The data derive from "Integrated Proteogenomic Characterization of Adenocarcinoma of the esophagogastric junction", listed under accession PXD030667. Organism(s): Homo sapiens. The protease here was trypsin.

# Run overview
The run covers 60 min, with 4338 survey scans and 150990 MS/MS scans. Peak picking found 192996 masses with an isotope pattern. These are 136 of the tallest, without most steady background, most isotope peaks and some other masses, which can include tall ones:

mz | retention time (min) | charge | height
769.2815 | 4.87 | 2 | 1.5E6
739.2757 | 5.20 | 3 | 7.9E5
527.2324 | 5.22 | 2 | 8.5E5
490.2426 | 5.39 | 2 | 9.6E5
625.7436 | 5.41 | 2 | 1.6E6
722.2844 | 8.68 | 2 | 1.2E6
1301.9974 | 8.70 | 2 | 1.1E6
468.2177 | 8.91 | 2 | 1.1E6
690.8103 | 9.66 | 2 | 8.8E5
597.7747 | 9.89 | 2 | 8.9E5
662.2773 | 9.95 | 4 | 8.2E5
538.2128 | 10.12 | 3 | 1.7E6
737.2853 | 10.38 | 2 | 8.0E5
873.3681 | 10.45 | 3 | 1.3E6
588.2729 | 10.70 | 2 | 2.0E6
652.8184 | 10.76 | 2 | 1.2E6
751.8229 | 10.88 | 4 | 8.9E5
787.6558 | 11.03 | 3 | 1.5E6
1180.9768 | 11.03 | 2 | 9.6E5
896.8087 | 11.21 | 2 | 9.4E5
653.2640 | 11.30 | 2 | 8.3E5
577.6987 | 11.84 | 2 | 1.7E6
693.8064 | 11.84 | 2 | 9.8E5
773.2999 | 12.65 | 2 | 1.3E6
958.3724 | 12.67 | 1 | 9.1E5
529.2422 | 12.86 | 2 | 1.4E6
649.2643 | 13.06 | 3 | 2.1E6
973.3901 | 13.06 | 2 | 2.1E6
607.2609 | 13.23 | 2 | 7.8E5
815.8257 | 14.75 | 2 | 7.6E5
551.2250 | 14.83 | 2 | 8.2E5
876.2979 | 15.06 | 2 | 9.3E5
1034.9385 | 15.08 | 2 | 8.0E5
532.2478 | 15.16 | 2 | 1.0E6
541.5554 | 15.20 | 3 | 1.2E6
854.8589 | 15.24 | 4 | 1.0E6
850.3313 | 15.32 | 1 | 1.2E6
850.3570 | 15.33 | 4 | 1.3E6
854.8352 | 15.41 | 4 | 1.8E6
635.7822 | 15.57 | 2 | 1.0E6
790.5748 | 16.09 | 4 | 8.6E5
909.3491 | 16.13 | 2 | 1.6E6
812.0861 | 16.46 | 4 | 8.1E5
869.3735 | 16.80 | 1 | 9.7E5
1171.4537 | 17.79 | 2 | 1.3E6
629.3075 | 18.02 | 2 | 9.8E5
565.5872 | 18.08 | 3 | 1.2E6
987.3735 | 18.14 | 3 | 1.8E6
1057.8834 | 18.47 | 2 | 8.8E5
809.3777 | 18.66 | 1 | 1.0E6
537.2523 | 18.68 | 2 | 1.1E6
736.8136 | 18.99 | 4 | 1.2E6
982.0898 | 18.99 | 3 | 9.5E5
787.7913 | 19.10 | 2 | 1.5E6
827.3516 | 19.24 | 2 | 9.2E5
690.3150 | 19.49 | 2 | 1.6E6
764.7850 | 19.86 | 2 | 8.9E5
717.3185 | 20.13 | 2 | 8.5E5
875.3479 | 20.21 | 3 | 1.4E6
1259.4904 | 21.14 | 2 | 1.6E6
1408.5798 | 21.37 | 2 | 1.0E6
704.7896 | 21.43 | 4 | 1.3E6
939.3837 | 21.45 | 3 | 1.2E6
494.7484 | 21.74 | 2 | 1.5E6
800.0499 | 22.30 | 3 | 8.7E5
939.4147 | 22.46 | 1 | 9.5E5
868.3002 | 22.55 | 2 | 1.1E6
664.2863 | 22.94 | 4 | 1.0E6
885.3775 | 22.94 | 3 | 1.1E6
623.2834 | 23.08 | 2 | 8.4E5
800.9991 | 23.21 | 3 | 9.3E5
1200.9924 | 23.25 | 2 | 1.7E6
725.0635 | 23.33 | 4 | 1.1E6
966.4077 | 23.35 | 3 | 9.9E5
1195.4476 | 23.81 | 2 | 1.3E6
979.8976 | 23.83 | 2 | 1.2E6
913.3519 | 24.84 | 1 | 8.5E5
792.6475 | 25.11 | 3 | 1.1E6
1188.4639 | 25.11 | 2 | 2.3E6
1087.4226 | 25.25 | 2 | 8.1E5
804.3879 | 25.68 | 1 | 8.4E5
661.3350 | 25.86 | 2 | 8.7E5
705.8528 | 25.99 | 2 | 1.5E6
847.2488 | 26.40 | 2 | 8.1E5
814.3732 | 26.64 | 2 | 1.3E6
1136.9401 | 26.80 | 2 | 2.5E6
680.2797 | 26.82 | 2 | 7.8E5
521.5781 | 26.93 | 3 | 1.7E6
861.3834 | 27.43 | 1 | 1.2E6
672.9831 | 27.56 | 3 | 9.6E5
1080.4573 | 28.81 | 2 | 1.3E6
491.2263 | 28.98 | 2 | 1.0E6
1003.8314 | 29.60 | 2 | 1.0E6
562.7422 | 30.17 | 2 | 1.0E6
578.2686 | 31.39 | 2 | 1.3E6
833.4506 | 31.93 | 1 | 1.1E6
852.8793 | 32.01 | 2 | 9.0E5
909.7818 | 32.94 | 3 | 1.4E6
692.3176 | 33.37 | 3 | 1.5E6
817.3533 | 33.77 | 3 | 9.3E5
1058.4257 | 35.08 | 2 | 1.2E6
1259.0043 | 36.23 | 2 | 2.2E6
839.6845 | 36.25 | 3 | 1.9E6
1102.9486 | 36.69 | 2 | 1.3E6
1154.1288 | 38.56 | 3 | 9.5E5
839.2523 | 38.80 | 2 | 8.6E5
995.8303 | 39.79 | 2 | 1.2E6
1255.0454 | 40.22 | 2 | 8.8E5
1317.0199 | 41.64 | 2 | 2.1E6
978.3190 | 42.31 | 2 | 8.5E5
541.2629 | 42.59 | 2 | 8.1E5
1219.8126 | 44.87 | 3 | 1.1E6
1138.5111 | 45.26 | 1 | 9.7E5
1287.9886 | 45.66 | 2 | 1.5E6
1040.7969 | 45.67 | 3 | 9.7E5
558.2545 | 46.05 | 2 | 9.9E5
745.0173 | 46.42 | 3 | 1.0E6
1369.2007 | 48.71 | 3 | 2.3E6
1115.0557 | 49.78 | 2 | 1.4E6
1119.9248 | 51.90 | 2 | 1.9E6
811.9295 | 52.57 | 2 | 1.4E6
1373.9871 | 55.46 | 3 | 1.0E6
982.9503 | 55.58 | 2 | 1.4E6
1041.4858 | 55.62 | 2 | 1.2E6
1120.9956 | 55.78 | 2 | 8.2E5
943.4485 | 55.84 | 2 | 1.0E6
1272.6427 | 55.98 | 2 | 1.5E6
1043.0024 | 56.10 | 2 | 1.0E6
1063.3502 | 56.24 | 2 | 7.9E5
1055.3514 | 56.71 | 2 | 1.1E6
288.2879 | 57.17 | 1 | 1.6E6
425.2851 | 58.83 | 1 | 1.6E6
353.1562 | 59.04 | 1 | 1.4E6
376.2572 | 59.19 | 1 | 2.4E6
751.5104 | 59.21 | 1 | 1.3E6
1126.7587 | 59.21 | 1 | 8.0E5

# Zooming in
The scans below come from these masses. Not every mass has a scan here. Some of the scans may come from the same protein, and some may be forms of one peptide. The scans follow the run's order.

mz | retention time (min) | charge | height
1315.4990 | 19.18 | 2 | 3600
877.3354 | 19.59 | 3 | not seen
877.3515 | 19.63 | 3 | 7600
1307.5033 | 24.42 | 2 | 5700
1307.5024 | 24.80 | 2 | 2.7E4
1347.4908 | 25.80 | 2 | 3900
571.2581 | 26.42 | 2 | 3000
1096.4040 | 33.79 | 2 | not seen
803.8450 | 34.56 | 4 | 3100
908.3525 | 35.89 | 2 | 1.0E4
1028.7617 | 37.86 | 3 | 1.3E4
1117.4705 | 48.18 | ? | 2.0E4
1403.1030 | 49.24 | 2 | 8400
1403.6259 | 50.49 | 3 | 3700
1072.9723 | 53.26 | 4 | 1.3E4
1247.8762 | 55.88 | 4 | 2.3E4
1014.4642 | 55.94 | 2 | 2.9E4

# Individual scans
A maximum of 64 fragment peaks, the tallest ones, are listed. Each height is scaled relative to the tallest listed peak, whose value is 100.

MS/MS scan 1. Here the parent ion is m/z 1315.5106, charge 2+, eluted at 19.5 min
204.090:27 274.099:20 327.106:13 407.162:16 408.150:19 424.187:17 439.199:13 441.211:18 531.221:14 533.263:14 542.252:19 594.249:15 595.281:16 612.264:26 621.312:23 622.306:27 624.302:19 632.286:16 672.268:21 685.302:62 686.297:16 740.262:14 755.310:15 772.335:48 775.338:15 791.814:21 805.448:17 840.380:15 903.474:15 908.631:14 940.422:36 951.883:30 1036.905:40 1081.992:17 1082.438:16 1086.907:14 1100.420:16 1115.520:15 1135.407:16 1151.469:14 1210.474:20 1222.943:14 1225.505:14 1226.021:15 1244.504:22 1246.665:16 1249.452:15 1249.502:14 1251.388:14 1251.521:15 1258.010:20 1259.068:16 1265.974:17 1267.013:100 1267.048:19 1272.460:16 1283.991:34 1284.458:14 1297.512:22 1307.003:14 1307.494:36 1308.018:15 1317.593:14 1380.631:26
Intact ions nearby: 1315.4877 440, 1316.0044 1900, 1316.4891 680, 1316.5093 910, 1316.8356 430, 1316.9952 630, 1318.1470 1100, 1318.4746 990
Assignments: y5+ = 685.302 | y6+ = 772.335 | y8+ = 940.422 | y23++ = 1265.974 | y3-NH3+ = 424.187 | y5-CH4SO+ = 621.312 | y6-NH3+ = 755.310 | y19-H3PO4++ = 1036.905 | prec-NH3++ = 1307.003 | prec-NH3++ iso1 = 1307.494
Proposed sequence: VSTGDTSPC[+57.0215]GTEEDSS[+79.9663]PASPM[+15.9949]HER (0.30); or VSTGDTS[+79.9663]PC[+57.0215]GTEEDSSPASPM[+15.9949]HER (0.15); or VSTGDT[+79.9663]SPC[+57.0215]GTEEDSSPASPM[+15.9949]HER (0.05)
The peaks do not settle the modification site.

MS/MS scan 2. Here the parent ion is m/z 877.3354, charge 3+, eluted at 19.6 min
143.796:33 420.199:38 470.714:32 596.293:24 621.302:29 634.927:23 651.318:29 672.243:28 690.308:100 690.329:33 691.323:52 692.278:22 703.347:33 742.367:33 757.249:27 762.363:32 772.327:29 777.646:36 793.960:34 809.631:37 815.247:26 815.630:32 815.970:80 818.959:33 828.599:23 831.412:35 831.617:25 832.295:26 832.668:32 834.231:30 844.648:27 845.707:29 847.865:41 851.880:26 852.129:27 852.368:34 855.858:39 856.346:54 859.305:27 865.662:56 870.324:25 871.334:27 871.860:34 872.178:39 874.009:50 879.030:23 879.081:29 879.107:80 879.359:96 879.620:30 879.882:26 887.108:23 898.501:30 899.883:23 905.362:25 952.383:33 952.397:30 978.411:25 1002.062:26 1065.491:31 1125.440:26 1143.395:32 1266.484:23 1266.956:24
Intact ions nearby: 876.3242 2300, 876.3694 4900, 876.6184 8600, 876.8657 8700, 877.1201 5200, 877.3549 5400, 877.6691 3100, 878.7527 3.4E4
Assignments: y6+ = 772.327 | y8++ = 470.714 | b9+ = 905.362 | prec-H2O+++ = 871.334
Proposed sequence: VSTGDTSPC[+57.0215]GTEEDSS[+79.9663]PASPM[+15.9949]HER (0.25); or VSTGDTSPC[+57.0215]GTEEDS[+79.9663]SPASPM[+15.9949]HER (0.15); or VSTGDTS[+79.9663]PC[+57.0215]GTEEDSSPASPM[+15.9949]HER (0.10)
The peaks do not settle the modification site.

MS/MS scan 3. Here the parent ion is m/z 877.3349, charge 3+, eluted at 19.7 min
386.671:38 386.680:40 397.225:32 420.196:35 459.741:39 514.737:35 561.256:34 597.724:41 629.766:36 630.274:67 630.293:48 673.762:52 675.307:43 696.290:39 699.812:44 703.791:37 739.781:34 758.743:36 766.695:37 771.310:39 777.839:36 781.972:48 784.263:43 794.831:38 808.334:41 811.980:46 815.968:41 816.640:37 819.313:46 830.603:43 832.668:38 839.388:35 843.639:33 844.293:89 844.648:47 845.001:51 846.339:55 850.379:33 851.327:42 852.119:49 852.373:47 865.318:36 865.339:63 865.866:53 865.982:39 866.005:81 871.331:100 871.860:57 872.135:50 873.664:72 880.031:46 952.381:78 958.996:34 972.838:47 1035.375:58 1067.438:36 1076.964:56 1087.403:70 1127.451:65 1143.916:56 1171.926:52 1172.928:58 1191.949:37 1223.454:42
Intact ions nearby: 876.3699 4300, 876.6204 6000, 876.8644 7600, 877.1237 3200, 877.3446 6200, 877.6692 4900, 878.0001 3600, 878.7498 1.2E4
Assignments: y10++ = 597.724 | y18++ = 1035.375 | y21++ = 1171.926 | b6+ = 561.256 | b7-H2O+ = 630.274 | prec-H2O+++ = 871.331
Proposed sequence: VSTGDTSPC[+57.0215]GTEEDSSPAS[+79.9663]PM[+15.9949]HER (0.25); or VSTGDTSPC[+57.0215]GTEEDSS[+79.9663]PASPM[+15.9949]HER (0.20); or VSTGDTSPC[+57.0215]GTEEDS[+79.9663]SPASPM[+15.9949]HER (0.10)
The peaks do not settle the modification site.

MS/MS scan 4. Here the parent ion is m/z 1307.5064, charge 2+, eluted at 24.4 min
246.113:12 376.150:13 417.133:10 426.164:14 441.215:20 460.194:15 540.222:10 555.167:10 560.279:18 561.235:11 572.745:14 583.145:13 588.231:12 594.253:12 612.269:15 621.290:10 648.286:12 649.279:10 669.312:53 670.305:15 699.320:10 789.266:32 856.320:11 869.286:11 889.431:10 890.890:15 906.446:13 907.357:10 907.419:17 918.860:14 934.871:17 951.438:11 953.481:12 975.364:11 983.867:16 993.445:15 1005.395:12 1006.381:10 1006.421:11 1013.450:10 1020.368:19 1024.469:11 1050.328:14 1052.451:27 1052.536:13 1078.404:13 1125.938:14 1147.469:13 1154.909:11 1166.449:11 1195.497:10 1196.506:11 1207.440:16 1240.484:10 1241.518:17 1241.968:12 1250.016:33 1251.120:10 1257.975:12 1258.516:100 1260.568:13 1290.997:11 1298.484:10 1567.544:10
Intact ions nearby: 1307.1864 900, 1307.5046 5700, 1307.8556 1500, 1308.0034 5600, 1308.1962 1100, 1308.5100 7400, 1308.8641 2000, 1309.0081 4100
Assignments: y3+ = 441.215 | y5+ = 669.312 | y7+ = 907.357 | y17++ = 983.867 | y23++ = 1257.975 | b7+ = 648.286 | y9-H3PO4+ = 993.445 | y11-H3PO4+ = 1195.497 | y17-H3PO4++ = 934.871 | y17-NH3++ = 975.364 | y21-H2O++ = 1154.909 | prec-H3PO4++ = 1258.516 | prec-H2O++ = 1298.484 | y11-H3PO4+ iso1 = 1196.506
Proposed sequence: VSTGDTSPC[+57.0215]GTEEDSSPAS[+79.9663]PMHER (0.75); or VSTGDTSPC[+57.0215]GTEEDSS[+79.9663]PASPMHER (0.10)
The peaks do not settle the modification site.

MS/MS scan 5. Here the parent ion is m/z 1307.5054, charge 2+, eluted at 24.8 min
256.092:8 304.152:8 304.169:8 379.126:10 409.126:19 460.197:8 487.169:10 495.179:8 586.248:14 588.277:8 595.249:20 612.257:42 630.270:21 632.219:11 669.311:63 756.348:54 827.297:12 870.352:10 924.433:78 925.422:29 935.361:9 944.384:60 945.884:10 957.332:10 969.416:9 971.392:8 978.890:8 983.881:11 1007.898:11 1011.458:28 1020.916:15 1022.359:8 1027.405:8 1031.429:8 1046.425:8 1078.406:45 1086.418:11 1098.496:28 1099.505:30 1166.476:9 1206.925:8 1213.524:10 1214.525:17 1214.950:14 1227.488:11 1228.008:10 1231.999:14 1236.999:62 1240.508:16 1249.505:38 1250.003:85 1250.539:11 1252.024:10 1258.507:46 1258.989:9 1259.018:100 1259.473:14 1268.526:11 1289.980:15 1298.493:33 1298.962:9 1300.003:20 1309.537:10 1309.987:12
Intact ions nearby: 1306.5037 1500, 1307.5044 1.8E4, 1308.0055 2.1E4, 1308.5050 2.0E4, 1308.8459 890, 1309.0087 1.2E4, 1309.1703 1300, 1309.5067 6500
Assignments: y5+ = 669.311 | y6+ = 756.348 | y8+ = 924.433 | y9+ = 1011.458 | y10+ = 1098.496 | y11+ = 1213.524 | y16++ = 935.361 | y17++ = 983.881 | y18++ = 1027.405 | b5+ = 460.197 | y20-H3PO4++ = 1086.418 | b7-H2O+ = 630.270 | b10-H2O+ = 944.384 | prec-H3PO4++ = 1258.507 | prec-H2O++ = 1298.493 | y10+ iso1 = 1099.505 | prec-H3PO4++ iso1 = 1259.018
Proposed sequence: VSTGDTSPC[+57.0215]GT[+79.9663]EEDSSPASPMHER (0.35); or VSTGDTS[+79.9663]PC[+57.0215]GTEEDSSPASPMHER (0.30); or VSTGDT[+79.9663]SPC[+57.0215]GTEEDSSPASPMHER (0.15)
The peaks do not settle the modification site.

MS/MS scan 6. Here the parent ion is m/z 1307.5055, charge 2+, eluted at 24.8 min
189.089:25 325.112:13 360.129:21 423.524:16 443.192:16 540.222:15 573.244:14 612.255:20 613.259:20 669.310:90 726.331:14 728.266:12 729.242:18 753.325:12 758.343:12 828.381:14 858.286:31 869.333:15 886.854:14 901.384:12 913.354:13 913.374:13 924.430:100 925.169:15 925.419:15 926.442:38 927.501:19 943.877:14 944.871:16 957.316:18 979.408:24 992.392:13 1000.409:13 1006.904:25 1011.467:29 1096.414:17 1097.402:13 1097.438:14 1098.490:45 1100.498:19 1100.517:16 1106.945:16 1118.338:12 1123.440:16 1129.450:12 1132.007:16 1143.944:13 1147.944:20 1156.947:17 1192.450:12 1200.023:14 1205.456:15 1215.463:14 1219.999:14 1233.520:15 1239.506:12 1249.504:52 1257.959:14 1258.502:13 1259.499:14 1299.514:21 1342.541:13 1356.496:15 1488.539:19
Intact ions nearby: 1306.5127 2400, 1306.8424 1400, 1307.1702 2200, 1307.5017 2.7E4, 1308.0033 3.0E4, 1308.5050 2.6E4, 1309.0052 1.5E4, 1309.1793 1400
Assignments: y5+ = 669.310 | y8+ = 924.430 | y9+ = 1011.467 | y10+ = 1098.490 | y17++ = 943.877 | y23++ = 1257.959 | y22-H2O++ = 1205.456 | b22-H3PO4++ = 1106.945 | prec-H3PO4++ = 1258.502
Proposed sequence: VSTGDTS[+79.9663]PC[+57.0215]GTEEDSSPASPMHER (0.45); or VS[+79.9663]TGDTSPC[+57.0215]GTEEDSSPASPMHER (0.20); or VSTGDT[+79.9663]SPC[+57.0215]GTEEDSSPASPMHER (0.15); or VST[+79.9663]GDTSPC[+57.0215]GTEEDSSPASPMHER (0.10)
The peaks do not settle the modification site.

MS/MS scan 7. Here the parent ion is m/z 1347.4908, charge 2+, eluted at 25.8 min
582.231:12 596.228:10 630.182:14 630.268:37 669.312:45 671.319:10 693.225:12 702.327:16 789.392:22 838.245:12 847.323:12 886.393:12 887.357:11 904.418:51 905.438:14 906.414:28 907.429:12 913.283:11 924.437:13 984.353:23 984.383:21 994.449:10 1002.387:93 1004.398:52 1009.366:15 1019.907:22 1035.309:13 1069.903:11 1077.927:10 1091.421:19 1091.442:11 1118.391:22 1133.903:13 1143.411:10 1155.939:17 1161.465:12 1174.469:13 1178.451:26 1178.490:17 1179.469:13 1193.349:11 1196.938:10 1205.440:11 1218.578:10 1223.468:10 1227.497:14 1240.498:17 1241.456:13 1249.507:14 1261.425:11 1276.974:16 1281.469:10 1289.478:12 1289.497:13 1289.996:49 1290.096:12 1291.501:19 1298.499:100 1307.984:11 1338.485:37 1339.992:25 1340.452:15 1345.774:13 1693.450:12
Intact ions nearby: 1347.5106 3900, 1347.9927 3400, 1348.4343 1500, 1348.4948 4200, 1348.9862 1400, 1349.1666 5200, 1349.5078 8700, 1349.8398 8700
Assignments: y5+ = 669.312 | y8+ = 1004.398 | y9+ = 1091.442 | y10+ = 1178.451 | b11+ = 1143.411 | y8-H3PO4+ = 906.414 | y22-H3PO4++ = 1205.440 | b7-H3PO4+ = 630.268 | b9-H3PO4+ = 887.357 | b12-H3PO4+ = 1174.469 | prec-H3PO4++ = 1298.499 | prec-H2O++ = 1338.485
Proposed sequence: VSTGDTS[+79.9663]PC[+57.0215]GTEEDSSPAS[+79.9663]PMHER (0.25); or VS[+79.9663]TGDTSPC[+57.0215]GTEEDSSPAS[+79.9663]PMHER (0.20); or VST[+79.9663]GDTSPC[+57.0215]GTEEDSSPAS[+79.9663]PMHER (0.15); or VSTGDTSPC[+57.0215]GT[+79.9663]EEDSSPAS[+79.9663]PMHER (0.10)
The peaks do not settle the modification site.

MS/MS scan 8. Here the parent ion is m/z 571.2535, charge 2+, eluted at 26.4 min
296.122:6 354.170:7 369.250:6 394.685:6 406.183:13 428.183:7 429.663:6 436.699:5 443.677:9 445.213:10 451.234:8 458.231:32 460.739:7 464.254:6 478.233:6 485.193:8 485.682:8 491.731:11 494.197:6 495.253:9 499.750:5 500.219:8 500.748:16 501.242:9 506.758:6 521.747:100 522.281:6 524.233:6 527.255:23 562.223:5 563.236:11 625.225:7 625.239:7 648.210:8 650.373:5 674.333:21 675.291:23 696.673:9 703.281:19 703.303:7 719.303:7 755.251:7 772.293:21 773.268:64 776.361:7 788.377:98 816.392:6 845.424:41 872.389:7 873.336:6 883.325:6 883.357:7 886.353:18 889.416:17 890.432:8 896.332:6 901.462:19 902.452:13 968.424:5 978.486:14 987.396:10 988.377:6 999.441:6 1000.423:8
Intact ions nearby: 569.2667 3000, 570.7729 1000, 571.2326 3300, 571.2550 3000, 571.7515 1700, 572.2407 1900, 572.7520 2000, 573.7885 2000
Assignments: y7+ = 773.268 | y8+ = 886.353 | y8++ = 443.677 | y9+ = 999.441 | y9++ = 500.219 | b4+ = 369.250 | y7-H3PO4+ = 675.291 | y7-H2O+ = 755.251 | y8-H3PO4+ = 788.377 | y8-H3PO4++ = 394.685 | y9-H3PO4+ = 901.462 | y9-H3PO4++ = 451.234 | prec-H3PO4++ = 522.281
Proposed sequence: AAIIS[+79.9663]AEGDSK (0.70); or AAIISAEGDS[+79.9663]K (0.20)
The peaks do not settle the modification site.

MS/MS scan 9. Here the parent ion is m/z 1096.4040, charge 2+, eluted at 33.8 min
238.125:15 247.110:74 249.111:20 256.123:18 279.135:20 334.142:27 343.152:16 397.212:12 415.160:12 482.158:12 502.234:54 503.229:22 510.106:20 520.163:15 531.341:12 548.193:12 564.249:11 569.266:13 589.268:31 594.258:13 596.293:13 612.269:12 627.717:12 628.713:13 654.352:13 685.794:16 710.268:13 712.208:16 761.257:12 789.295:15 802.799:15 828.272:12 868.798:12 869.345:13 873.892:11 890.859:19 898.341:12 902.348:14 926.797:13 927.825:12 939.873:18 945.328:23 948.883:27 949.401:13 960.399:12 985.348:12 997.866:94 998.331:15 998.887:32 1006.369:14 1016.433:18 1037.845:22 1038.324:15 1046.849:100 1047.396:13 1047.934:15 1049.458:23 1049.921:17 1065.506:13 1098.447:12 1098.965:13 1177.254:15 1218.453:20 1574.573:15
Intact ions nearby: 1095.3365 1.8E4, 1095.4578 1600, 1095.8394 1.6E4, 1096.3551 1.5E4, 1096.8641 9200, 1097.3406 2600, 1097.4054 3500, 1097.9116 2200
Assignments: y2+ = 247.110 | y3+ = 334.142 | y5+ = 502.234 | y6+ = 589.268 | b9+ = 985.348 | y9-H2O+ = 902.348
Proposed sequence: VSTGDTS[+79.9663]PC[+57.0215]GTEEDSSPASPM (0.70); or VSTGDT[+79.9663]SPC[+57.0215]GTEEDSSPASPM (0.05)
The peaks do not settle the modification site.

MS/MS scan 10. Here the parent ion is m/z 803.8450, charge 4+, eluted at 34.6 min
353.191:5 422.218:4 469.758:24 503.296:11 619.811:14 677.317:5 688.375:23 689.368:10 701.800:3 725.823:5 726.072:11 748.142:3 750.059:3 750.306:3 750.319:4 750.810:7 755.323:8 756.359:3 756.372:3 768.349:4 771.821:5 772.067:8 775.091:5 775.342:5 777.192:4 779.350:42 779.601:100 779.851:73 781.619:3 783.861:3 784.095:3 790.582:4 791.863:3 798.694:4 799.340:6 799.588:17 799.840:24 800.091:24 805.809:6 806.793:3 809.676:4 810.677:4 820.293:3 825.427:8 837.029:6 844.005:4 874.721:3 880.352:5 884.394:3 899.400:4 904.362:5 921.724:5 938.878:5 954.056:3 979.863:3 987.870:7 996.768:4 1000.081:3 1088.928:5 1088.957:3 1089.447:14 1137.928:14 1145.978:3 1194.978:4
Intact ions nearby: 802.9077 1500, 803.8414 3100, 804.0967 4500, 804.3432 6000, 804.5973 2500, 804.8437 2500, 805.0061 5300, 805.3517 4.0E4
Assignments: y4+ = 503.296 | y6+ = 688.375 | y7+ = 825.427 | y8++ = 469.758 | y12++ = 619.811 | y13++ = 677.317 | y23+++ = 874.721 | y25+++ = 954.056 | y26++++ = 750.059 | y27++++ = 771.821 | b3+ = 353.191 | b7+ = 820.293 | b16++ = 987.870 | b20++ = 1137.928 | b23+++ = 880.352 | y14-H2O++ = 725.823 | b4-H3PO4+ = 422.218 | b16-H3PO4++ = 938.878 | b20-H3PO4++ = 1088.928 | prec-H3PO4++++ = 779.350 | prec-H2O++++ = 799.340 | prec-NH3++++ = 799.588 | y26++++ iso1 = 750.306 | y27++++ iso1 = 772.067 | prec-H3PO4++++ iso1 = 779.601 | prec-H3PO4++++ iso2 = 779.851 | prec-NH3++++ iso1 = 799.840 | prec-NH3++++ iso2 = 800.091
Proposed sequence: KSHS[+79.9663]ANDSEEFFREDDGGADLHNATNLR (0.80); or KS[+79.9663]HSANDSEEFFREDDGGADLHNATNLR (0.05)
The peaks do not settle the modification site.

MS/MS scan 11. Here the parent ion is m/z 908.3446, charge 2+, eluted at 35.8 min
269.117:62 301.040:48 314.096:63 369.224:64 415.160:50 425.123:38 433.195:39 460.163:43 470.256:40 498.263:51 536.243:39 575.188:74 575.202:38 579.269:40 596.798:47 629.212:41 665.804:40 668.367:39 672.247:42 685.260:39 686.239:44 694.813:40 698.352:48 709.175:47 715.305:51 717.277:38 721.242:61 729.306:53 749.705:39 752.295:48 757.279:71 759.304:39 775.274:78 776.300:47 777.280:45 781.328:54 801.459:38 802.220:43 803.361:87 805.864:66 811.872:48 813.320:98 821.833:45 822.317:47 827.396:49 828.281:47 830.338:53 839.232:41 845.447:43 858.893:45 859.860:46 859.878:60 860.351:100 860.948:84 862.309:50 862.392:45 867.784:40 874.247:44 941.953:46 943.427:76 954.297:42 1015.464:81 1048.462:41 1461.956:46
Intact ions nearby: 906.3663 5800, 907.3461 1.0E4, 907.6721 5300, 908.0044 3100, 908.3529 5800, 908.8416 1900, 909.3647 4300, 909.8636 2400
Assignments: y7+ = 802.220 | b8+ = 830.338 | b9+ = 943.427 | y5-H3PO4+ = 460.163 | y6-H3PO4+ = 575.188 | y8-H3PO4+ = 775.274 | b6-H3PO4+ = 536.243 | b8-NH3+ = 813.320 | b9-H3PO4+ = 845.447
Proposed sequence: SPQGPS[+79.9663]PVLAEDS[+79.9663]EGEG (0.55); or S[+79.9663]PQGPSPVLAEDS[+79.9663]EGEG (0.35)
The peaks do not settle the modification site.

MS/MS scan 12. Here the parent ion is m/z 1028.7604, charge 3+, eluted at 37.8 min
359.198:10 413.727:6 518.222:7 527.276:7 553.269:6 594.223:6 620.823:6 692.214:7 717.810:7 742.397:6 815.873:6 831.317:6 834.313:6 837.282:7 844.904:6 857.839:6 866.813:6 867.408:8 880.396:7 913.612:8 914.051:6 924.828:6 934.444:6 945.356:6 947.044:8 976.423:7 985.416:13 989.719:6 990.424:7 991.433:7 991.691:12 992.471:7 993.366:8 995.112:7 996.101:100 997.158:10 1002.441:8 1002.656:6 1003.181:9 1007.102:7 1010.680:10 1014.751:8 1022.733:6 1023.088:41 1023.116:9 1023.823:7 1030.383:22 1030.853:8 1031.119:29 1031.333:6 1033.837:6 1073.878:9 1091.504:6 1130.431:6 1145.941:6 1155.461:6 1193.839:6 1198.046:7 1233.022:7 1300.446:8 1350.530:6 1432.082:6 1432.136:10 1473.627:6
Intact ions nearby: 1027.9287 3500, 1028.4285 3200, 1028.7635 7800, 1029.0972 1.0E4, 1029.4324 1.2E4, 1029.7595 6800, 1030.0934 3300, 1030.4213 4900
Assignments: y9++ = 527.276 | b6+ = 692.214 | b19++ = 1073.878 | b20++ = 1130.431 | b6-H3PO4+ = 594.223 | prec-H3PO4+++ = 996.101 | prec-NH3+++ = 1023.088
Proposed sequence: S[+79.9663]HSANDSEEFFREDDGGADLHNATNLR (0.50); or SHS[+79.9663]ANDSEEFFREDDGGADLHNATNLR (0.10)
The peaks do not settle the modification site.

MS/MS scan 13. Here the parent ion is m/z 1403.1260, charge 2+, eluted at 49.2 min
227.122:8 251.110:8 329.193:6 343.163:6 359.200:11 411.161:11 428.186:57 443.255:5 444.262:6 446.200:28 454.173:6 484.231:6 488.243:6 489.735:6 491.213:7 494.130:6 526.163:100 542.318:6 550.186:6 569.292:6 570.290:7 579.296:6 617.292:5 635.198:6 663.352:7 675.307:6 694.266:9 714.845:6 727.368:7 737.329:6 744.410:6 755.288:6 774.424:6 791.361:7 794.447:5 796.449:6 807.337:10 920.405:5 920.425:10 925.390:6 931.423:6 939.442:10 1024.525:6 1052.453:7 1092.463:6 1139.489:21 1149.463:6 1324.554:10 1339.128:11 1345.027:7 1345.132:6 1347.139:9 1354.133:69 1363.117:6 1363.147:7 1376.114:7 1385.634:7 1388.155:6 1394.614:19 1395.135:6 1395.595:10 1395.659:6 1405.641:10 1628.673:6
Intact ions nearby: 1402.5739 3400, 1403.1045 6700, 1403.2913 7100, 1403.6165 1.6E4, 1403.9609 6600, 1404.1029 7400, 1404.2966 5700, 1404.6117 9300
Assignments: y3+ = 359.200 | y4+ = 488.243 | y5+ = 617.292 | y7+ = 791.361 | y9+ = 1052.453 | y10+ = 1139.489 | y15+ = 1628.673 | b4+ = 526.163 | b6+ = 694.266 | b7+ = 807.337 | b8+ = 920.425 | y8-H2O+ = 920.405 | y12-NH3+ = 1324.554 | b4-H3PO4+ = 428.186 | prec-H3PO4++ = 1354.133 | prec-NH3++ = 1394.614
Proposed sequence: RS[+79.9663]SDPALIGLSTSVSDSNFSSEEPSR (0.55); or RSS[+79.9663]DPALIGLSTSVSDSNFSSEEPSR (0.30)
The peaks do not settle the modification site.

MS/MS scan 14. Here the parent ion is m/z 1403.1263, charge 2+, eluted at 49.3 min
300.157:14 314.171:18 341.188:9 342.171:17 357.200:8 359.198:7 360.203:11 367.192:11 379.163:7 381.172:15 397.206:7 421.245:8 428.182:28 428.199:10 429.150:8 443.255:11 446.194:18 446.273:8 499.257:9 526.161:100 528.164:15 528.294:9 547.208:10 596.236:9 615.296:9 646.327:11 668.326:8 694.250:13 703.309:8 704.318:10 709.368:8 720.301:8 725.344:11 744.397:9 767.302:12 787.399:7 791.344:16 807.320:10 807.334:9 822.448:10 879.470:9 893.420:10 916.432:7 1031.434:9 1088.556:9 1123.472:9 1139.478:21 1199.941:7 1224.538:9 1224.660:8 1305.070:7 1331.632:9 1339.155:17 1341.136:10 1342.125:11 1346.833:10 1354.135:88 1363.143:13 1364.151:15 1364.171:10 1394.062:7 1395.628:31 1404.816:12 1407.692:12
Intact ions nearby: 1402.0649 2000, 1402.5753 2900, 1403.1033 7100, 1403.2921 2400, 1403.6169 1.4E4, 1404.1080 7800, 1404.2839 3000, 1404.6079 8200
Assignments: y3+ = 359.198 | y6+ = 704.318 | y7+ = 791.344 | y10+ = 1139.478 | b4+ = 526.161 | b6+ = 694.250 | b7+ = 807.334 | y3-H2O+ = 341.188 | y3-NH3+ = 342.171 | b4-H3PO4+ = 428.182 | b7-H3PO4+ = 709.368 | b8-H3PO4+ = 822.448 | b9-H3PO4+ = 879.470 | prec-H3PO4++ = 1354.135 | internal DPAL = 397.206
Proposed sequence: RS[+79.9663]SDPALIGLSTSVSDSNFSSEEPSR (0.55); or RSS[+79.9663]DPALIGLSTSVSDSNFSSEEPSR (0.35)
The peaks do not settle the modification site.

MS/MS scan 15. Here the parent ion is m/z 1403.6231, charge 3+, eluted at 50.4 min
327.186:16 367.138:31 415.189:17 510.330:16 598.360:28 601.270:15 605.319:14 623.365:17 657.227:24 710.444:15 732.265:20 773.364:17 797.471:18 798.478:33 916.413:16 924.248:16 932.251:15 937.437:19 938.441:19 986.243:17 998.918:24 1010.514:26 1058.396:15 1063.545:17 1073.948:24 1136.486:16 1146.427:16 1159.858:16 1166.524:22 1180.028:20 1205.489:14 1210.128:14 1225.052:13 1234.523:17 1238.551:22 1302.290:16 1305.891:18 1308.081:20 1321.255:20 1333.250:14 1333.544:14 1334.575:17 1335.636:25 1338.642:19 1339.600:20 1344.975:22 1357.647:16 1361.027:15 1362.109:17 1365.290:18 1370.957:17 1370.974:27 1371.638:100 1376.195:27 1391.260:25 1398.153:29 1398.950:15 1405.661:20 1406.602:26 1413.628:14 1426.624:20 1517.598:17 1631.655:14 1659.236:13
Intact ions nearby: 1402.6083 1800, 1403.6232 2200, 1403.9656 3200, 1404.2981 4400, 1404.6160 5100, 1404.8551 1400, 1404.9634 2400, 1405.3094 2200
Assignments: no ion series assigned
Proposed sequence: unassigned

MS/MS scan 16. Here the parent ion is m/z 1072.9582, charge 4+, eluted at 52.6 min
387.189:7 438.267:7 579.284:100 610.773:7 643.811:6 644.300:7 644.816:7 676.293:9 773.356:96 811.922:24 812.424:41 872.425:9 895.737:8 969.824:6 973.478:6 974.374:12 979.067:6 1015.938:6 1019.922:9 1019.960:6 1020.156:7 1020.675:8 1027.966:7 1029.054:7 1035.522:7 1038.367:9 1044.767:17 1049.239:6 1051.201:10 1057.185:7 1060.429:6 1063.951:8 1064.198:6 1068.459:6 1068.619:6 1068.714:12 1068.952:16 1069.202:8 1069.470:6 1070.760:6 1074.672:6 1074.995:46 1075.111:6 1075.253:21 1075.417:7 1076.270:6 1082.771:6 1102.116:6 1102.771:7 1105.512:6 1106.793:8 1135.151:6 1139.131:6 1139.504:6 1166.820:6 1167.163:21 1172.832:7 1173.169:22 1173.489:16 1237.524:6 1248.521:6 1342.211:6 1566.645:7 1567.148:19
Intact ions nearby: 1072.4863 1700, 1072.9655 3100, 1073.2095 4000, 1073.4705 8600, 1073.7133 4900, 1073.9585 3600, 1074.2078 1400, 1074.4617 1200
Assignments: y4+ = 438.267 | y7+ = 773.356 | y7++ = 387.189 | y8+ = 872.425 | y9+ = 973.478 | y11++ = 579.284 | y12++ = 643.811 | y32+++ = 1167.163 | y37++++ = 1019.922 | b28++ = 1566.645 | b28+++ = 1044.767 | b32+++ = 1172.832 | prec-H2O++++ = 1068.459 | prec-NH3++++ = 1068.714 | b32+++ iso1 = 1173.169 | b28++ iso1 = 1567.148
Proposed sequence: VLPSIS[+79.9663]LS[+79.9663]PGPQPPKS[+79.9663]PGPHSEEEDEAEPSTVPGT[+79.9663]PPPK (0.10); or VLPS[+79.9663]ISLS[+79.9663]PGPQPPKS[+79.9663]PGPHSEEEDEAEPSTVPGT[+79.9663]PPPK (0.10); or VLPSISLS[+79.9663]PGPQPPKS[+79.9663]PGPHS[+79.9663]EEEDEAEPSTVPGT[+79.9663]PPPK (0.10)
The peaks do not settle the modification site.

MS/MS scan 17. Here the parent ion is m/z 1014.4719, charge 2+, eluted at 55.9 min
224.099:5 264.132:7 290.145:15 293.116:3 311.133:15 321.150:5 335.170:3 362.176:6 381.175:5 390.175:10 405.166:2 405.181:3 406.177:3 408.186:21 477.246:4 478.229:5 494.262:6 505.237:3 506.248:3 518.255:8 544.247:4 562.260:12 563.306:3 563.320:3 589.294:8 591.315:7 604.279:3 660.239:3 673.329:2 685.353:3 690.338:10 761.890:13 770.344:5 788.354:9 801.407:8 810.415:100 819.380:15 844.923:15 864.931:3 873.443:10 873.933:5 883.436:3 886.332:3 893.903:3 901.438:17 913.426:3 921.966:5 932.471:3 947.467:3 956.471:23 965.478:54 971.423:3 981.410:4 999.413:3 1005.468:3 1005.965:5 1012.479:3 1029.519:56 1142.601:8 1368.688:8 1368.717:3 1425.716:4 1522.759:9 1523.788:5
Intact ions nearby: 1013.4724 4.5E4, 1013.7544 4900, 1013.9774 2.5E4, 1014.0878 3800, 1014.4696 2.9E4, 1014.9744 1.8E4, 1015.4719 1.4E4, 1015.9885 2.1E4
Assignments: y2+ = 290.145 | y3+ = 405.166 | y4+ = 518.255 | y5+ = 589.294 | y6+ = 690.338 | y7+ = 819.380 | y8+ = 932.471 | y9+ = 1029.519 | y10+ = 1142.601 | y12+ = 1368.688 | y13+ = 1425.716 | y14+ = 1522.759 | y14++ = 761.890 | y15++ = 810.415 | y16++ = 893.903 | b7+ = 660.239 | b9+ = 886.332 | b10+ = 999.413 | y9-NH3+ = 1012.479 | y15-H2O++ = 801.407 | y16-H3PO4++ = 844.923 | y17-H3PO4++ = 873.443 | y17-H2O++ = 913.426 | y18-H3PO4++ = 921.966 | b3-H2O+ = 224.099 | b4-H3PO4+ = 311.133 | b5-H3PO4+ = 408.186 | b6-H3PO4+ = 505.237 | b7-H3PO4+ = 562.260 | b9-H3PO4+ = 788.354 | b10-H3PO4+ = 901.438 | b10-H2O+ = 981.410 | a10+ = 971.423 | prec-H3PO4++ = 965.478 | prec-H2O++ = 1005.468 | prec-NH3++ = 1005.965 | internal PGPE = 381.175 | internal PPGPE = 478.229 | internal PGPEL = 494.262 | internal PPGPEL = 591.315
Proposed sequence: SPGS[+79.9663]PPGPELPIETALDDR (0.98)

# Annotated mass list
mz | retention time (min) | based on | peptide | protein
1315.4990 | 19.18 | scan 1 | VSTGDTSPC[+57.0215]GTEEDSS[+79.9663]PASPM[+15.9949]HER (only a guess) | KIAA0930, if the peptide is right
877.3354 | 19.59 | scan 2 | VSTGDTSPC[+57.0215]GTEEDSS[+79.9663]PASPM[+15.9949]HER (only a guess) | KIAA0930, if the peptide is right
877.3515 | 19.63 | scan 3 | VSTGDTSPC[+57.0215]GTEEDSSPAS[+79.9663]PM[+15.9949]HER (only a guess) | KIAA0930, if the peptide is right
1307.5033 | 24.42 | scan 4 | VSTGDTSPC[+57.0215]GTEEDSSPAS[+79.9663]PMHER (site uncertain) | KIAA0930
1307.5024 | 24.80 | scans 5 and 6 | VSTGDTS[+79.9663]PC[+57.0215]GTEEDSSPASPMHER (site uncertain) | KIAA0930
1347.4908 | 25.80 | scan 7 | VSTGDTS[+79.9663]PC[+57.0215]GTEEDSSPAS[+79.9663]PMHER (only a guess) | KIAA0930, if the peptide is right
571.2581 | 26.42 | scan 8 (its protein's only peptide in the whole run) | AAIIS[+79.9663]AEGDSK (site uncertain) | PHB1 (rests on one peptide)
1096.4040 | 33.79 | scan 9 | VSTGDTS[+79.9663]PC[+57.0215]GTEEDSSPASPM (uncertain) | KIAA0930, if the peptide is right
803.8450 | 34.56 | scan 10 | KSHS[+79.9663]ANDSEEFFREDDGGADLHNATNLR (site uncertain) | KIAA0930
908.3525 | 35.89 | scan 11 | SPQGPS[+79.9663]PVLAEDS[+79.9663]EGEG (site uncertain) | RAD9A
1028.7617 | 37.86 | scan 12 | S[+79.9663]HSANDSEEFFREDDGGADLHNATNLR (only a guess) | KIAA0930, if the peptide is right
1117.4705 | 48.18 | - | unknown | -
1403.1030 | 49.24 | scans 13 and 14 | RS[+79.9663]SDPALIGLSTSVSDSNFSSEEPSR (site uncertain) | PARD3
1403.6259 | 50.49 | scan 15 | unknown | -
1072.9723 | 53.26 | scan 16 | VLPSIS[+79.9663]LS[+79.9663]PGPQPPKS[+79.9663]PGPHSEEEDEAEPSTVPGT[+79.9663]PPPK (only a guess) | RAD9A, if the peptide is right
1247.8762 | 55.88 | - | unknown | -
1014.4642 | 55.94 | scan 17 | SPGS[+79.9663]PPGPELPIETALDDR | PARD3

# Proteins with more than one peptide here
- Scans 4, 5, 6 and 10: 2 peptides of Uncharacterized protein KIAA0930 (KIAA0930, Q6ICG6). These scans cover residues 261-284 and 321-348 of its 404 residues. Scans 1, 2, 3, 7, 9 and 12 may belong here too.
- Scans 13, 14 and 17: 2 peptides of Partitioning defective 3 homolog (PARD3, Q8TEW0). These scans cover residues 142-167 and 692-710 of its 1356 residues.